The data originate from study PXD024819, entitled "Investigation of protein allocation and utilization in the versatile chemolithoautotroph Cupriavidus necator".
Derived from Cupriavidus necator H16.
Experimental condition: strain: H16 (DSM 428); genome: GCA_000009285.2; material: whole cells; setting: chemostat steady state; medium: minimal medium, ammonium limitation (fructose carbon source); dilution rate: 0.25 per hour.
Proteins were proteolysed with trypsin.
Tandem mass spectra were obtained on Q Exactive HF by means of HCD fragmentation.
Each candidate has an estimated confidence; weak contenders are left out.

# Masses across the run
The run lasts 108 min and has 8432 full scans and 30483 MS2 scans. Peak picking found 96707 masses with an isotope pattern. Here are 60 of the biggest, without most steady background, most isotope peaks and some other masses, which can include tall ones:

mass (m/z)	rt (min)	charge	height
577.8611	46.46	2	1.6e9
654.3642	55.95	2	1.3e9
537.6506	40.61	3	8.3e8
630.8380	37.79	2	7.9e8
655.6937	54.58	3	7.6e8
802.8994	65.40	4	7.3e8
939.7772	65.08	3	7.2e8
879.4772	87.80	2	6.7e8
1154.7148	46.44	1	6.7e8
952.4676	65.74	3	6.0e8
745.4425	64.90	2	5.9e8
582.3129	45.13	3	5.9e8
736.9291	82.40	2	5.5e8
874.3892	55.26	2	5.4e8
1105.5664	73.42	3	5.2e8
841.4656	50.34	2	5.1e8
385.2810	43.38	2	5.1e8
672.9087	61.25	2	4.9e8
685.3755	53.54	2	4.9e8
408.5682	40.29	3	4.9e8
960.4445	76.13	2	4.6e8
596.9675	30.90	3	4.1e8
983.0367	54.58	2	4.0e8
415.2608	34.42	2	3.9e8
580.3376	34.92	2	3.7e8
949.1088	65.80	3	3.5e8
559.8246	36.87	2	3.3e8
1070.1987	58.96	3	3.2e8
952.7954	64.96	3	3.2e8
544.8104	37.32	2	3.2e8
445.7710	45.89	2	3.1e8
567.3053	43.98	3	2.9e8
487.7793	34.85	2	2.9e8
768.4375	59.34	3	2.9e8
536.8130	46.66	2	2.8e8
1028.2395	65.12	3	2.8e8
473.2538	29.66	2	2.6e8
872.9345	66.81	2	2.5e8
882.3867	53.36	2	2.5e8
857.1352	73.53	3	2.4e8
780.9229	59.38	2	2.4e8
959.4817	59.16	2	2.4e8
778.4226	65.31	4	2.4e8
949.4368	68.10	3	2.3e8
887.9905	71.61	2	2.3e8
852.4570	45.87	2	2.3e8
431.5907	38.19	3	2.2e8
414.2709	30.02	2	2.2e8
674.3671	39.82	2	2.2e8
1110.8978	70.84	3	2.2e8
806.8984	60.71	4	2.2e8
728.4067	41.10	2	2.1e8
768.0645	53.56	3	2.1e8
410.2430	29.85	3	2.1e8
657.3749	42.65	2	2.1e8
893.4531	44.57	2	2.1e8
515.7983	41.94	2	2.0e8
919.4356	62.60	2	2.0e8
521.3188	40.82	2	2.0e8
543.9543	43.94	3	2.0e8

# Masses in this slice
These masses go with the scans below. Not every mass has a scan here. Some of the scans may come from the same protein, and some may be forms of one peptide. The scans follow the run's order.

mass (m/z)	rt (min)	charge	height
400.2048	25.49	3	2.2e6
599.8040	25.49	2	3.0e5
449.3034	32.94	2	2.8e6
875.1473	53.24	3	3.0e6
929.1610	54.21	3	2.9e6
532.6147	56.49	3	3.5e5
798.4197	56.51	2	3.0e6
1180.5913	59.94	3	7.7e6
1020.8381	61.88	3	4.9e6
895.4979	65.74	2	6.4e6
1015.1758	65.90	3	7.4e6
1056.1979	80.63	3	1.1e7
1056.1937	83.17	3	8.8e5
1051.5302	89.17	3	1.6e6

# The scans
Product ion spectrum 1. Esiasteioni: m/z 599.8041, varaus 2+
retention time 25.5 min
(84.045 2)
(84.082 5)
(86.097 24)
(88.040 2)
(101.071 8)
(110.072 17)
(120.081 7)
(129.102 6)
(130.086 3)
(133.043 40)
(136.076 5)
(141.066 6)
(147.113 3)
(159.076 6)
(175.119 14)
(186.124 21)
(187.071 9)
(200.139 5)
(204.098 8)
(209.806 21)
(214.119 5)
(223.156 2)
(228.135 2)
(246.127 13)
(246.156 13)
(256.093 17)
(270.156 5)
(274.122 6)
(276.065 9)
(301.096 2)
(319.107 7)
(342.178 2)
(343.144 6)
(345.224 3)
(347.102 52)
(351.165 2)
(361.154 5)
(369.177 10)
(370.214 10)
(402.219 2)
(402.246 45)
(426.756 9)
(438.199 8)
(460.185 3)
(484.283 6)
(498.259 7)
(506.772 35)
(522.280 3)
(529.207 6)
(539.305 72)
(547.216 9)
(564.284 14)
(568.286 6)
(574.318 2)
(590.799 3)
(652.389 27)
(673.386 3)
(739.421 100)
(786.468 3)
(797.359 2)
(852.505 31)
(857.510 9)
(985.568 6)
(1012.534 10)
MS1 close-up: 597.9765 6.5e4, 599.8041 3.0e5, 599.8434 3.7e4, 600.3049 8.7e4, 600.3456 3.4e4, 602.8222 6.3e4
Identified fragments:
- y1 +R, 175.119
- y2 +A, 246.156
- y3 +V, 345.224
- y4 +G, 402.246
- y5 +H, 539.305
- y5++, 270.156
- y6 +I, 652.389
- y7 +S, 739.421
- y7++, 370.214
- y8 +L, 852.505
- y8++, 426.756
- y9 +C[Carbamidomethyl], 1012.534
- y9++, 506.772
- y10++ +D, 564.284
- b2 +AD, 187.071
- b3 +C[Carbamidomethyl], 347.102
- b4 +L, 460.185
- b5 +S, 547.216
- b7 +IH, 797.359
- y5-NH3, 522.280
- y9-NH3++, 498.259
- b5-H2O, 529.207
- a2, 159.076
- a3, 319.107
- precursor-H2O++, 590.799
- internal GVA, 228.135
- internal C[Carbamidomethyl]L-CO, 246.127
- internal C[Carbamidomethyl]L, 274.122
- internal DC[Carbamidomethyl], 276.065
- internal C[Carbamidomethyl]LS-H2O, 343.144
- internal C[Carbamidomethyl]LS, 361.154
- imm(L/I), 86.097
- imm(D), 88.040
- imm(H), 110.072
- imm(C(cam)), 133.043
ID: ADC[Carbamidomethyl]LSIHGVAR 99%
Likely also present: NVQALVENLAK (2+, m/z 599.84): y1 147.113, b2 214.119, b3 342.178, y5 574.318, y6 673.386, y7 786.468, y8 857.510, y9 985.568

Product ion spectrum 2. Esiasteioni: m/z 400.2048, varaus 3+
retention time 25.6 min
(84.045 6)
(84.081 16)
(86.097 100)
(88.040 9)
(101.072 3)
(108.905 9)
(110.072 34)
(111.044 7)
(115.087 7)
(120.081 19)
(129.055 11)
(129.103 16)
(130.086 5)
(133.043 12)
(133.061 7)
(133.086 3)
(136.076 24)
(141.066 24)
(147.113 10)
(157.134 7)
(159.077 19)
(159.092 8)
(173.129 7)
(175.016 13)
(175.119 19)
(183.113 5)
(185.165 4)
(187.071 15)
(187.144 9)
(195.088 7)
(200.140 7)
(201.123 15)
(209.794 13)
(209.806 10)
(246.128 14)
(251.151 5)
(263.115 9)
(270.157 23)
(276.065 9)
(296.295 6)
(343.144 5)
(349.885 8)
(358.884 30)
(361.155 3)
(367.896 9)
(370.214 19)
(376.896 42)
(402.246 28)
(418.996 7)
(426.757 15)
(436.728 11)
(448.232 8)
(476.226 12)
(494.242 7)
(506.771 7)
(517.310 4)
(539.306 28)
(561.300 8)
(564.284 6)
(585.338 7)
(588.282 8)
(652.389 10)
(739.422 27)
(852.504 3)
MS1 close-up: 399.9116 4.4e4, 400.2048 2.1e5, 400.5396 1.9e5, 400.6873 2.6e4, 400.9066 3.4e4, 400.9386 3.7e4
Same neutral mass as scan 1, in a different charge state and at about the same time. The peaks in common include that scan's y5++, y6, y7, y7++, y8, y8++, y9++ and y10++.
Identified fragments:
- y1 +R, 175.119
- y4 +GVA, 402.246
- y5 +H, 539.306
- y5++, 270.157
- y6 +I, 652.389
- y7 +S, 739.422
- y7++, 370.214
- y8 +L, 852.504
- y8++, 426.757
- y9++ +C[Carbamidomethyl], 506.771
- y10++ +D, 564.284
- b2 +AD, 187.071
- a2, 159.077
- internal LS-CO, 173.129
- internal LS-H2O, 183.113
- internal HG, 195.088
- internal LS, 201.123
- internal IH, 251.151
- internal DC[Carbamidomethyl], 276.065
- internal C[Carbamidomethyl]LS-H2O, 343.144
- internal C[Carbamidomethyl]LS, 361.155
- imm(L/I), 86.097
- imm(D), 88.040
- imm(H), 110.072
- imm(C(cam)), 133.043
ID: ADC[Carbamidomethyl]LSIHGVAR 99%

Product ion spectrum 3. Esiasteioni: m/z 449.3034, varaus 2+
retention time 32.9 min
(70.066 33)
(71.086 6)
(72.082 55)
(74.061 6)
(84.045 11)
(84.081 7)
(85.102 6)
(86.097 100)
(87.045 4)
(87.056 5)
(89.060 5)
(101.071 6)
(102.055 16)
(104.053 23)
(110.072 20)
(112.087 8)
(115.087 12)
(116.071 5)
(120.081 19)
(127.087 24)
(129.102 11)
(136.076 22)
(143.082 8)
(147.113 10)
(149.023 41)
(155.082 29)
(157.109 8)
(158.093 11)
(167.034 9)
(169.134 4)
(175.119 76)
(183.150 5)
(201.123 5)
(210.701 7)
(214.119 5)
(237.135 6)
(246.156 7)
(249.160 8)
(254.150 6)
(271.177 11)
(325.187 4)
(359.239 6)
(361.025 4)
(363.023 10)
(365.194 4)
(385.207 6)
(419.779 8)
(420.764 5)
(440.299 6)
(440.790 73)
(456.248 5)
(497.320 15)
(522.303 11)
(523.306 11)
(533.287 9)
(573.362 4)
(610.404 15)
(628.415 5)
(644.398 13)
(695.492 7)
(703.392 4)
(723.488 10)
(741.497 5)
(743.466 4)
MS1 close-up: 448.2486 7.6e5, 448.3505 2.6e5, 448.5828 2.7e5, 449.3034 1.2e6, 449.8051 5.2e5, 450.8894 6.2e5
Identified fragments:
- y1 +R, 175.119
- y5, 628.415
- y6 +L, 741.497
- b4, 497.320
- b5 +L, 610.404
- b6 +L, 723.488
- y1-H2O, 157.109
- y1-NH3, 158.093
- y2-NH3, 271.177
- a6, 695.492
- precursor-H2O++, 440.299
- precursor-NH3++, 440.790
- imm(L/I), 86.097
- imm(N), 87.056
- imm(R-NH3), 112.087
ID: RLNILLR 95%

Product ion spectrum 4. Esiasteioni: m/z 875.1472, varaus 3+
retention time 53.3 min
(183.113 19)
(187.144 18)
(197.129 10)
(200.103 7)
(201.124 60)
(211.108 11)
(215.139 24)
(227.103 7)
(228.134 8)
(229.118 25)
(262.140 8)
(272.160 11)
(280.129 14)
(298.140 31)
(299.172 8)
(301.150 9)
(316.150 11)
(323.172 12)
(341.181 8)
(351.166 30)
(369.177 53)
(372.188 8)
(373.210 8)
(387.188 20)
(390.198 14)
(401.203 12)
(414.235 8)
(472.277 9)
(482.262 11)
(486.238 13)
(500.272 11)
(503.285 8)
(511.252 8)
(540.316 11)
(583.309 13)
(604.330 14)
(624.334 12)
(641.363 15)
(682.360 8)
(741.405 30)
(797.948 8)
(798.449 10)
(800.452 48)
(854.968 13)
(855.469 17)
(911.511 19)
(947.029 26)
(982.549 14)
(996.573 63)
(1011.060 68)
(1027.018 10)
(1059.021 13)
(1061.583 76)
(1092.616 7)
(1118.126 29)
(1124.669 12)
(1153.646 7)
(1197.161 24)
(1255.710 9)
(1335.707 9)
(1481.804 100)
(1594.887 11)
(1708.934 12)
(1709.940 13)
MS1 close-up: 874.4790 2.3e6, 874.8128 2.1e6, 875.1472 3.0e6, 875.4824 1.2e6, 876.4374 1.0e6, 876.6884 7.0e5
Identified fragments:
- y2 +DK, 262.140
- y3 +Q, 390.198
- y4 +I, 503.285
- y5 +T, 604.330
- y7 +PV, 800.452
- y9 +PV, 996.573
- y10 +K, 1124.669
- y11 +M, 1255.710
- y13 +PE, 1481.804
- y13++, 741.405
- y14 +L, 1594.887
- y14++, 797.948
- y15 +N, 1708.934
- y15++, 854.968
- y16++ +L, 911.511
- y17++ +A, 947.029
- y18++ +A, 982.549
- y19++ +G, 1011.060
- y20++ +T, 1061.583
- y21++ +L, 1118.126
- y22++ +A, 1153.646
- y23++ +S, 1197.161
- b2 +EV, 229.118
- b3 +S, 316.150
- b4 +A, 387.188
- b5 +L, 500.272
- y3-H2O, 372.188
- b2-H2O, 211.108
- b3-H2O, 298.140
- b4-H2O, 369.177
- b5-H2O, 482.262
- b6-H2O, 583.309
- a2, 201.124
- a5, 472.277
- internal LT-CO, 187.144
- internal PV, 197.129
- internal GAA, 200.103
- internal LT, 215.139
- internal PE, 227.103
- internal LN, 228.134
- internal SAL, 272.160
- internal ALN, 299.172
- internal TGAA, 301.150
- internal SALT, 373.210
- internal PEMK, 486.238
- internal PEMKPV, 682.360
- y14++ isotope, 798.449
- y15++ isotope, 855.469
- y15 isotope, 1709.940
ID: EVSALTGAALNLPEMKPVPVTIQDK selected as M+2 99%

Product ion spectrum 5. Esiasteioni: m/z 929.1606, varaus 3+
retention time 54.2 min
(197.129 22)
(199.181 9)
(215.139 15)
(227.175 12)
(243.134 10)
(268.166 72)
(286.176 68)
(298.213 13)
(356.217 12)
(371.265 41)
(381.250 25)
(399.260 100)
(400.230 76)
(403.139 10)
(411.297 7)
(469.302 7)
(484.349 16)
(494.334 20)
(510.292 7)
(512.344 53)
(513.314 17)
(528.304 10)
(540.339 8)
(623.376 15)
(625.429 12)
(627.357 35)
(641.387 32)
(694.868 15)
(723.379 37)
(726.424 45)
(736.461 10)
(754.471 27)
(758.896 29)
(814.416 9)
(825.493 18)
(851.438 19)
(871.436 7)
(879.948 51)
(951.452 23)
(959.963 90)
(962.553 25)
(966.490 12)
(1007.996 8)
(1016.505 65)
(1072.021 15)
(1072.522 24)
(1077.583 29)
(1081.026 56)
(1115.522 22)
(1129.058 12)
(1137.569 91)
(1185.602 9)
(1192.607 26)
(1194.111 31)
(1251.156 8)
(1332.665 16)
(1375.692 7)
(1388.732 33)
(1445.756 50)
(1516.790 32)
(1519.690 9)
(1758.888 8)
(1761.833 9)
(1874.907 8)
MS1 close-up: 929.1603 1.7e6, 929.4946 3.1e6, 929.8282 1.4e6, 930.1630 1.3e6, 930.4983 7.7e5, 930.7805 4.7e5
Identified fragments:
- y3 +PQR, 400.230
- y4 +L, 513.314
- y5 +N, 627.357
- y6 +V, 726.424
- y7 +V, 825.493
- y8 +H, 962.553
- y9 +D, 1077.583
- y10 +D, 1192.607
- y12 +PV, 1388.732
- y12++, 694.868
- y13 +G, 1445.756
- y13++, 723.379
- y14 +A, 1516.790
- y14++, 758.896
- y16++ +GQ, 851.438
- y17 +G, 1758.888
- y17++, 879.948
- y18++ +C[Carbamidomethyl], 959.963
- y19++ +I, 1016.505
- y20++ +E, 1081.026
- y21++ +L, 1137.569
- y22++ +I, 1194.111
- b2 +IT, 215.139
- b3 +A, 286.176
- b4 +L, 399.260
- b5 +I, 512.344
- b6 +L, 625.429
- b7 +E, 754.471
- y15-NH3++, 814.416
- y17-NH3++, 871.436
- y18-NH3++, 951.452
- y19-NH3++, 1007.996
- y20-H2O++, 1072.021
- y20-NH3++, 1072.522
- y21-NH3++, 1129.058
- y22-NH3++, 1185.602
- b2-H2O, 197.129
- b3-H2O, 268.166
- b4-H2O, 381.250
- b5-H2O, 494.334
- b7-H2O, 736.461
- a4, 371.265
- a5, 484.349
- internal LI-CO, 199.181
- internal LI, 227.175
- internal LE, 243.134
- internal ALI, 298.213
- internal ILE, 356.217
- internal C[Carbamidomethyl]GGQ, 403.139
- internal ALIL, 411.297
- internal LILE, 469.302
ID: ITALILEIC[Carbamidomethyl]GGQAGPVDDHVVNLPQR 99%

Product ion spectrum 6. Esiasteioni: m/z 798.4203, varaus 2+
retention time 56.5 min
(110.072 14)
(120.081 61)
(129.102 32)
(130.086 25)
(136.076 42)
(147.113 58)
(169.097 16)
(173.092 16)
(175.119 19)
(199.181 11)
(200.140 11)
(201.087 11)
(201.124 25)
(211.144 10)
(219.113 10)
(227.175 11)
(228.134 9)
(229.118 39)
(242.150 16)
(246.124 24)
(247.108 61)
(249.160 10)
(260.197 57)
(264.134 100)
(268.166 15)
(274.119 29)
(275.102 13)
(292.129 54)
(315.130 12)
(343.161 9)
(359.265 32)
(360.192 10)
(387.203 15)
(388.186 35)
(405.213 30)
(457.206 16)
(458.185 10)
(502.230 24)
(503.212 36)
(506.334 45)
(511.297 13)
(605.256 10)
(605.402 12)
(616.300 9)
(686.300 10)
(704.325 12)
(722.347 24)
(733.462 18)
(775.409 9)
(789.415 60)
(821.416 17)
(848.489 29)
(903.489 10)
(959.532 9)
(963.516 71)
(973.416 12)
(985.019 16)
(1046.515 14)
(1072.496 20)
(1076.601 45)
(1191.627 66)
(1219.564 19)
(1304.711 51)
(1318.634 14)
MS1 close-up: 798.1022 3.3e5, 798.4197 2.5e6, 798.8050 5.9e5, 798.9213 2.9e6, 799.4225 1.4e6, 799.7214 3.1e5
Identified fragments:
- y1 +K, 147.113
- y2 +I, 260.197
- y3 +V, 359.265
- y4 +F, 506.334
- y5 +V, 605.402
- y6 +Q, 733.462
- y7 +D, 848.489
- y8 +D, 963.516
- y9 +L, 1076.601
- y10 +D, 1191.627
- y11 +L, 1304.711
- b2 +QY, 292.129
- b3 +L, 405.213
- y1-H2O, 129.102
- y1-NH3, 130.086
- b2-H2O, 274.119
- b2-NH3, 275.102
- b3-H2O, 387.203
- b3-NH3, 388.186
- b4-H2O, 502.230
- b4-NH3, 503.212
- b5-NH3, 616.300
- b9-H2O, 1072.496
- b10-H2O, 1219.564
- b11-H2O, 1318.634
- a2, 264.134
- precursor-H2O++, 789.415
- internal QV-CO, 200.140
- internal LD-CO, 201.124
- internal QV, 228.134
- internal LD, 229.118
- internal DQV, 343.161
- internal DDQV, 458.185
- imm(F), 120.081
- imm(Y), 136.076
ID: QYLDLDDQVFVIK 99%

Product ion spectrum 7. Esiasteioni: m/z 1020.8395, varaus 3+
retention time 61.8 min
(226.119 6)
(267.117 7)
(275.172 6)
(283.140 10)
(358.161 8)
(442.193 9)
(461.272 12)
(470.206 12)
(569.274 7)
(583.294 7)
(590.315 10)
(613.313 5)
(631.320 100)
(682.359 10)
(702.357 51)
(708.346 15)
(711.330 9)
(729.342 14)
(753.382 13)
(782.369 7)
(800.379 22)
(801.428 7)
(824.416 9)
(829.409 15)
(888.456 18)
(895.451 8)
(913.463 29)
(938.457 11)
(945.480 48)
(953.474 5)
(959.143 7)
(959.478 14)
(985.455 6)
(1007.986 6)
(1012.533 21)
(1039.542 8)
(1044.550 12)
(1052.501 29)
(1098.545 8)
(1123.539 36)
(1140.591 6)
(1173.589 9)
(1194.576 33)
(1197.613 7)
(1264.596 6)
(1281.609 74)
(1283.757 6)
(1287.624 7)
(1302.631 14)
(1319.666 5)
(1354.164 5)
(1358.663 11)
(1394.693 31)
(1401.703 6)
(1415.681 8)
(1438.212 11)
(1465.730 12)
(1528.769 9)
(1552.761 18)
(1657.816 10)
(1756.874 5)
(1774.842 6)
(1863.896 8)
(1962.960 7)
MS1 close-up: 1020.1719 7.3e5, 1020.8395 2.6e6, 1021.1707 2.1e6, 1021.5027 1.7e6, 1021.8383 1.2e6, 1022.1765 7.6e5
Identified fragments:
- y5, 631.320
- y6 +A, 702.357
- y7 +V, 801.428
- y8 +S, 888.456
- y9 +G, 945.480
- y10 +V, 1044.550
- y11 +E, 1173.589
- y12 +E, 1302.631
- y13 +V, 1401.703
- y27+++, 953.474
- b10, 1039.542
- b11 +T, 1140.591
- b12 +M[Oxidation], 1287.624
- b13 +A, 1358.663
- b14 +G, 1415.681
- b14++, 708.346
- b15 +L, 1528.769
- b16 +E, 1657.816
- b16++, 829.409
- b17 +V, 1756.874
- b19++ +EE, 1007.986
- y5-H2O, 613.313
- internal EVE, 358.161
ID: ISTDALSHTLTM[Oxidation]AGLEVEEVGSVAPPFDR selected as M+2 99%

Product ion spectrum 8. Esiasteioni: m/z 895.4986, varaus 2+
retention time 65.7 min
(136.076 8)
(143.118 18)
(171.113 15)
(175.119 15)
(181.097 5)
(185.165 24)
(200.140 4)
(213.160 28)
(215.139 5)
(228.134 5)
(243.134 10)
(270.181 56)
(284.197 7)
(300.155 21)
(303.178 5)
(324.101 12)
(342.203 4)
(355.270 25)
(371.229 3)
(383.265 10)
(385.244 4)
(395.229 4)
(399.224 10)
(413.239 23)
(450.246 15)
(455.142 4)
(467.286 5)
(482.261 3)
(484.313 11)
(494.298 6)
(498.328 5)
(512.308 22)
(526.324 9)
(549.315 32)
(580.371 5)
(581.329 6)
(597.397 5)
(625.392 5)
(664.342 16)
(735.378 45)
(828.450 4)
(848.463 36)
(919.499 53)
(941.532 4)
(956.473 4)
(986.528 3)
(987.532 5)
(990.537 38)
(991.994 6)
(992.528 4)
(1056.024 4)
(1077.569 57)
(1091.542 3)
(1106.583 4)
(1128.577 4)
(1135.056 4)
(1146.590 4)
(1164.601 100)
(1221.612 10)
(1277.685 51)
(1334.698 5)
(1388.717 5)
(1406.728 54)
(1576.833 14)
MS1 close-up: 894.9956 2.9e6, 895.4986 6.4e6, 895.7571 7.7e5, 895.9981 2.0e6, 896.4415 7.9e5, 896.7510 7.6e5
Identified fragments:
- y1 +R, 175.119
- y2 +Q, 303.178
- y3 +F, 450.246
- y4 +V, 549.315
- y5 +D, 664.342
- y6 +A, 735.378
- y7 +I, 848.463
- y8 +A, 919.499
- y9 +A, 990.537
- y10 +S, 1077.569
- y11 +S, 1164.601
- y12 +L, 1277.685
- y13 +E, 1406.728
- y15 +GI, 1576.833
- b2 +VL, 213.160
- b3 +G, 270.181
- b4 +I, 383.265
- b5 +E, 512.308
- b6 +L, 625.392
- b10, 941.532
- y11-H2O, 1146.590
- y13-H2O, 1388.717
- b5-H2O, 494.298
- a2, 185.165
- a4, 355.270
- a5, 484.313
- a6, 597.397
- internal LG-CO, 143.118
- internal LG, 171.113
- internal IE-CO, 215.139
- internal IE, 243.134
- internal LGI, 284.197
- internal GIE, 300.155
- internal IADV, 399.224
- internal LGIE, 413.239
ID: VLGIELSSAAIADVFQR selected as M+1 99%

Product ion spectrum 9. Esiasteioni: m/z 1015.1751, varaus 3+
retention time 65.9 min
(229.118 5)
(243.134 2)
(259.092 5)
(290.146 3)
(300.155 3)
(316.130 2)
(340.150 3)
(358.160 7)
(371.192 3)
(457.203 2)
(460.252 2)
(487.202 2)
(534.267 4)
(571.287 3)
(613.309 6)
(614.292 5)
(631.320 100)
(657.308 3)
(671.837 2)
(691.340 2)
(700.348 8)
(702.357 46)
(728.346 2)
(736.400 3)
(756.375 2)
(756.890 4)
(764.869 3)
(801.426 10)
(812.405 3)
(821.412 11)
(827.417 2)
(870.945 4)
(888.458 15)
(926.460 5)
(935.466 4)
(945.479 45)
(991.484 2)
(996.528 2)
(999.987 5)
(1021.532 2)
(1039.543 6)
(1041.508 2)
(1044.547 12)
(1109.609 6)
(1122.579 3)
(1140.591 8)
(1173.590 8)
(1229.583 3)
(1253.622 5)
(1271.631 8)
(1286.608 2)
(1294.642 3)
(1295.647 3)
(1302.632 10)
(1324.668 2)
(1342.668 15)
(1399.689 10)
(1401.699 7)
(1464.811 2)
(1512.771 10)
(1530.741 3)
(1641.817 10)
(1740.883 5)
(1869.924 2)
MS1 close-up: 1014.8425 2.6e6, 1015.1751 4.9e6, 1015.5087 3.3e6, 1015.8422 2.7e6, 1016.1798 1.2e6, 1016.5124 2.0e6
Identified fragments:
- y2 +DR, 290.146
- y4 +PF, 534.267
- y5 +P, 631.320
- y6 +A, 702.357
- y7 +V, 801.426
- y8 +S, 888.458
- y9 +G, 945.479
- y10 +V, 1044.547
- y11 +E, 1173.590
- y12 +E, 1302.632
- y13 +V, 1401.699
- y14 +E, 1530.741
- b9, 926.460
- b10 +L, 1039.543
- b11 +T, 1140.591
- b12 +M, 1271.631
- b13 +A, 1342.668
- b13++, 671.837
- b14 +G, 1399.689
- b14++, 700.348
- b15 +L, 1512.771
- b15++, 756.890
- b16 +E, 1641.817
- b16++, 821.412
- b17 +V, 1740.883
- b17++, 870.945
- b18 +E, 1869.924
- b18++, 935.466
- b19++ +E, 999.987
- y5-H2O, 613.309
- y5-NH3, 614.292
- b10-H2O, 1021.532
- b11-H2O, 1122.579
- b12-H2O, 1253.622
- b13-H2O, 1324.668
- b14-H2O++, 691.340
- b16-H2O++, 812.405
- b26-H2O++, 1294.642
- internal EV, 229.118
- internal LE, 243.134
- internal EE, 259.092
- internal DAL, 300.155
- internal EVE-H2O, 340.150
- internal EVE, 358.160
- internal AGLE, 371.192
- internal EVEE, 487.202
ID: ISTDALSHTLTMAGLEVEEVGSVAPPFDR selected as M+1 99%

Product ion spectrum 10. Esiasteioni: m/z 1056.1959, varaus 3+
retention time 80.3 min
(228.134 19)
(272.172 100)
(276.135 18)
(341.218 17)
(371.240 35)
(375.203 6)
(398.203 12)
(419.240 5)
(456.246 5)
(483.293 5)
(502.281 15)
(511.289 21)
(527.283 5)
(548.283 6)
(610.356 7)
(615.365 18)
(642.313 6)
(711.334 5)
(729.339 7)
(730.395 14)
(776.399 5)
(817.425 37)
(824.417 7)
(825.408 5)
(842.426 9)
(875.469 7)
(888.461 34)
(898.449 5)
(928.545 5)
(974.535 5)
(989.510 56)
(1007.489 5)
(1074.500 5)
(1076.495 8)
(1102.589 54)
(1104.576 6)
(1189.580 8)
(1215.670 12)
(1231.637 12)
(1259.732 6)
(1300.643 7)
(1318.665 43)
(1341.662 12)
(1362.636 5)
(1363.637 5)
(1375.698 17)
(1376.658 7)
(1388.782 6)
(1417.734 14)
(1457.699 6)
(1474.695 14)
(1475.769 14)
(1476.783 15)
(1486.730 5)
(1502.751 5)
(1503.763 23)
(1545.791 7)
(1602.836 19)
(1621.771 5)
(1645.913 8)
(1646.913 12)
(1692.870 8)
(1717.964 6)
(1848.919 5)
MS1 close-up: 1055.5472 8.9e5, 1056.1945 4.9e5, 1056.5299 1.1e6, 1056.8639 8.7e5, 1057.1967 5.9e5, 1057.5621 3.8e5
Identified fragments:
- y2 +PR, 272.172
- y3 +V, 371.240
- y4 +M, 502.281
- y5 +I, 615.365
- y6 +D, 730.395
- y7 +S, 817.425
- y8 +A, 888.461
- y9 +T, 989.510
- y10 +L, 1102.589
- y11 +E, 1231.637
- y12 +S, 1318.665
- y13 +V, 1417.734
- y14 +Q, 1545.791
- y15 +F, 1692.870
- b2 +NL, 228.134
- b3 +I, 341.218
- b4 +D, 456.246
- b5 +A, 527.283
- b6 +D, 642.313
- b7 +S, 729.339
- b8 +L, 842.426
- b10 +SM[Oxidation], 1076.495
- b11 +I, 1189.580
- b15, 1621.771
- b17 +QV, 1848.919
- b7-H2O, 711.334
- b8-H2O, 824.417
- internal FQ, 276.135
- internal VFQ, 375.203
ID: NLIDADSLSM[Oxidation]IEGVFQVSELTASDIMVPR 99%

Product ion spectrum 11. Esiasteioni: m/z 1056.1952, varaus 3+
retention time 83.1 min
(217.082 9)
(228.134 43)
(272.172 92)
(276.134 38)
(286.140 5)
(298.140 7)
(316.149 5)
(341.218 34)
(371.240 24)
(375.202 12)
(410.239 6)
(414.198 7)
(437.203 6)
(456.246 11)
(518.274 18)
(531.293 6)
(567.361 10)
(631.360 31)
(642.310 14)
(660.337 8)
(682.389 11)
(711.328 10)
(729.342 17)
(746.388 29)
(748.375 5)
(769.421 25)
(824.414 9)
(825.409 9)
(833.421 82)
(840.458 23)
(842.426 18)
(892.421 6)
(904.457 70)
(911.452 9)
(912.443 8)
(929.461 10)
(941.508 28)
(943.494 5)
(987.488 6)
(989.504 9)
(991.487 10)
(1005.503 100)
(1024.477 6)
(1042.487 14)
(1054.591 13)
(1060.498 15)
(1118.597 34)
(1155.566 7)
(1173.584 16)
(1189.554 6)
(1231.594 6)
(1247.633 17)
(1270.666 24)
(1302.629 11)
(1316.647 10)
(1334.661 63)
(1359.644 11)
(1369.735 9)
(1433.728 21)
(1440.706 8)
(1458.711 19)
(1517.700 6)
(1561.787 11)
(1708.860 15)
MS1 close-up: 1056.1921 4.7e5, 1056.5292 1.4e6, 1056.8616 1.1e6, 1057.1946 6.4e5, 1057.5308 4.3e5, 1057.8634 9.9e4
Same precursor as scan 10, but 3 min later. A modification may sit on another residue here, which would move the fragments between the two sites. The peaks in common include scan 10's b2, b3, b4, b6, b7, b8, y2 and y3.
Identified fragments:
- y2 +PR, 272.172
- y3 +V, 371.240
- y4 +M[Oxidation], 518.274
- y5 +I, 631.360
- y6 +D, 746.388
- y7 +S, 833.421
- y8 +A, 904.457
- y9 +T, 1005.503
- y10 +L, 1118.597
- y11 +E, 1247.633
- y12 +S, 1334.661
- y13 +V, 1433.728
- y14 +Q, 1561.787
- y15 +F, 1708.860
- b2 +NL, 228.134
- b3 +I, 341.218
- b4 +D, 456.246
- b6 +AD, 642.310
- b7 +S, 729.342
- b8 +L, 842.426
- b9 +S, 929.461
- b10 +M, 1060.498
- b11 +I, 1173.584
- b12 +E, 1302.629
- b13 +G, 1359.644
- b14 +V, 1458.711
- y5-CH4SO, 567.361
- y6-CH4SO, 682.389
- y7-CH4SO, 769.421
- y8-CH4SO, 840.458
- y9-CH4SO, 941.508
- y9-H2O, 987.488
- y10-CH4SO, 1054.591
- y12-CH4SO, 1270.666
- y12-H2O, 1316.647
- y13-CH4SO, 1369.735
- b7-H2O, 711.328
- b8-H2O, 824.414
- b9-H2O, 911.452
- b10-H2O, 1042.487
- b11-H2O, 1155.566
- b14-H2O, 1440.706
- internal SE, 217.082
- internal FQ, 276.134
- internal EGV, 286.140
- internal DSL-H2O, 298.140
- internal DSL, 316.149
- internal VFQ, 375.202
ID: NLIDADSLSMIEGVFQVSELTASDIM[Oxidation]VPR 99%

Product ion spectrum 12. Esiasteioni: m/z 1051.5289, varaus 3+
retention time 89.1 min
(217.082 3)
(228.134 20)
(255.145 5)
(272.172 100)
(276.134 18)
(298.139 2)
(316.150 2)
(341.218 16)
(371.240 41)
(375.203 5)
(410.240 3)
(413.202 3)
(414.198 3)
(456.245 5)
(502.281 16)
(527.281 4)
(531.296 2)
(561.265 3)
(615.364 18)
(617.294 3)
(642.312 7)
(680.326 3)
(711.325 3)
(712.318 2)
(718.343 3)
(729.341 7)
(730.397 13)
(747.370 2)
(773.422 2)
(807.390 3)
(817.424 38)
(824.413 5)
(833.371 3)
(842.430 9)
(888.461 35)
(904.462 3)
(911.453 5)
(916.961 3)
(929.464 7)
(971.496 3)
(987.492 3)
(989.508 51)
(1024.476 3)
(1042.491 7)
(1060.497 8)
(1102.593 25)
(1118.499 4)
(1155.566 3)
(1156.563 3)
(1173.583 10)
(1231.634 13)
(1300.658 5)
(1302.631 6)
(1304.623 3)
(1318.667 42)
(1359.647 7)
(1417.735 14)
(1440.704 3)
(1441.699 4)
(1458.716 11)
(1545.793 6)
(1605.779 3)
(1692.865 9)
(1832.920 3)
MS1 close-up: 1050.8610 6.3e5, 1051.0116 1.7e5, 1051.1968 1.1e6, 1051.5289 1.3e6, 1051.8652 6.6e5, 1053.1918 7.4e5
Identified fragments:
- y2 +PR, 272.172
- y3 +V, 371.240
- y4 +M, 502.281
- y5 +I, 615.364
- y6 +D, 730.397
- y7 +S, 817.424
- y8 +A, 888.461
- y9 +T, 989.508
- y10 +L, 1102.593
- y11 +E, 1231.634
- y12 +S, 1318.667
- y13 +V, 1417.735
- y14 +Q, 1545.793
- y15 +F, 1692.865
- b2 +NL, 228.134
- b3 +I, 341.218
- b4 +D, 456.245
- b5 +A, 527.281
- b6 +D, 642.312
- b7 +S, 729.341
- b8 +L, 842.430
- b9 +S, 929.464
- b10 +M, 1060.497
- b11 +I, 1173.583
- b12 +E, 1302.631
- b13 +G, 1359.647
- b14 +V, 1458.716
- b15 +F, 1605.779
- b17 +QV, 1832.920
- y2-NH3, 255.145
- y9-H2O, 971.496
- y12-H2O, 1300.658
- b7-H2O, 711.325
- b7-NH3, 712.318
- b8-H2O, 824.413
- b9-H2O, 911.453
- b10-H2O, 1042.491
- b11-H2O, 1155.566
- b11-NH3, 1156.563
- b14-H2O, 1440.704
- b14-NH3, 1441.699
- internal SE, 217.082
- internal FQ, 276.134
- internal DSL-H2O, 298.139
- internal DSL, 316.150
- internal VFQ, 375.203
ID: NLIDADSLSMIEGVFQVSELTASDIMVPR selected as M+2 99%

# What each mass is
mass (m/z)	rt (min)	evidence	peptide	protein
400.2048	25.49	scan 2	ADC[Carbamidomethyl]LSIHGVAR	pheT
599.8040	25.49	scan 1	ADC[Carbamidomethyl]LSIHGVAR	pheT
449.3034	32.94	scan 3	RLNILLR	corC
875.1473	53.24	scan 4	EVSALTGAALNLPEMKPVPVTIQDK selected as M+2	pheT
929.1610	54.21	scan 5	ITALILEIC[Carbamidomethyl]GGQAGPVDDHVVNLPQR	pheT
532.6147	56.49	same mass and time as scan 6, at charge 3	QYLDLDDQVFVIK	pheT
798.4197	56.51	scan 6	QYLDLDDQVFVIK	pheT
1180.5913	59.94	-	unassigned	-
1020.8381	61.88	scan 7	ISTDALSHTLTM[Oxidation]AGLEVEEVGSVAPPFDR selected as M+2	pheT
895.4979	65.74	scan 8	VLGIELSSAAIADVFQR selected as M+1	pheT
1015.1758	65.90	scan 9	ISTDALSHTLTMAGLEVEEVGSVAPPFDR selected as M+1	pheT
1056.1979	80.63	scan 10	NLIDADSLSM[Oxidation]IEGVFQVSELTASDIMVPR	corC
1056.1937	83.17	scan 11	NLIDADSLSMIEGVFQVSELTASDIM[Oxidation]VPR	corC
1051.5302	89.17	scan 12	NLIDADSLSMIEGVFQVSELTASDIMVPR selected as M+2	corC

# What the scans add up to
- Scans 1, 2, 4, 5, 6, 7, 8 and 9: 6 peptides of Phenylalanine--tRNA ligase beta subunit (pheT, Q0KBY8). These scans cover residues 17-45, 156-168, 174-209, 383-408 and 421-437 of its 815 residues.
- Scans 3, 10, 11 and 12: 2 peptides of Magnesium and cobalt efflux protein CorC (corC, Q0KE96). These scans cover residues 51-79 and 151-157 of its 295 residues.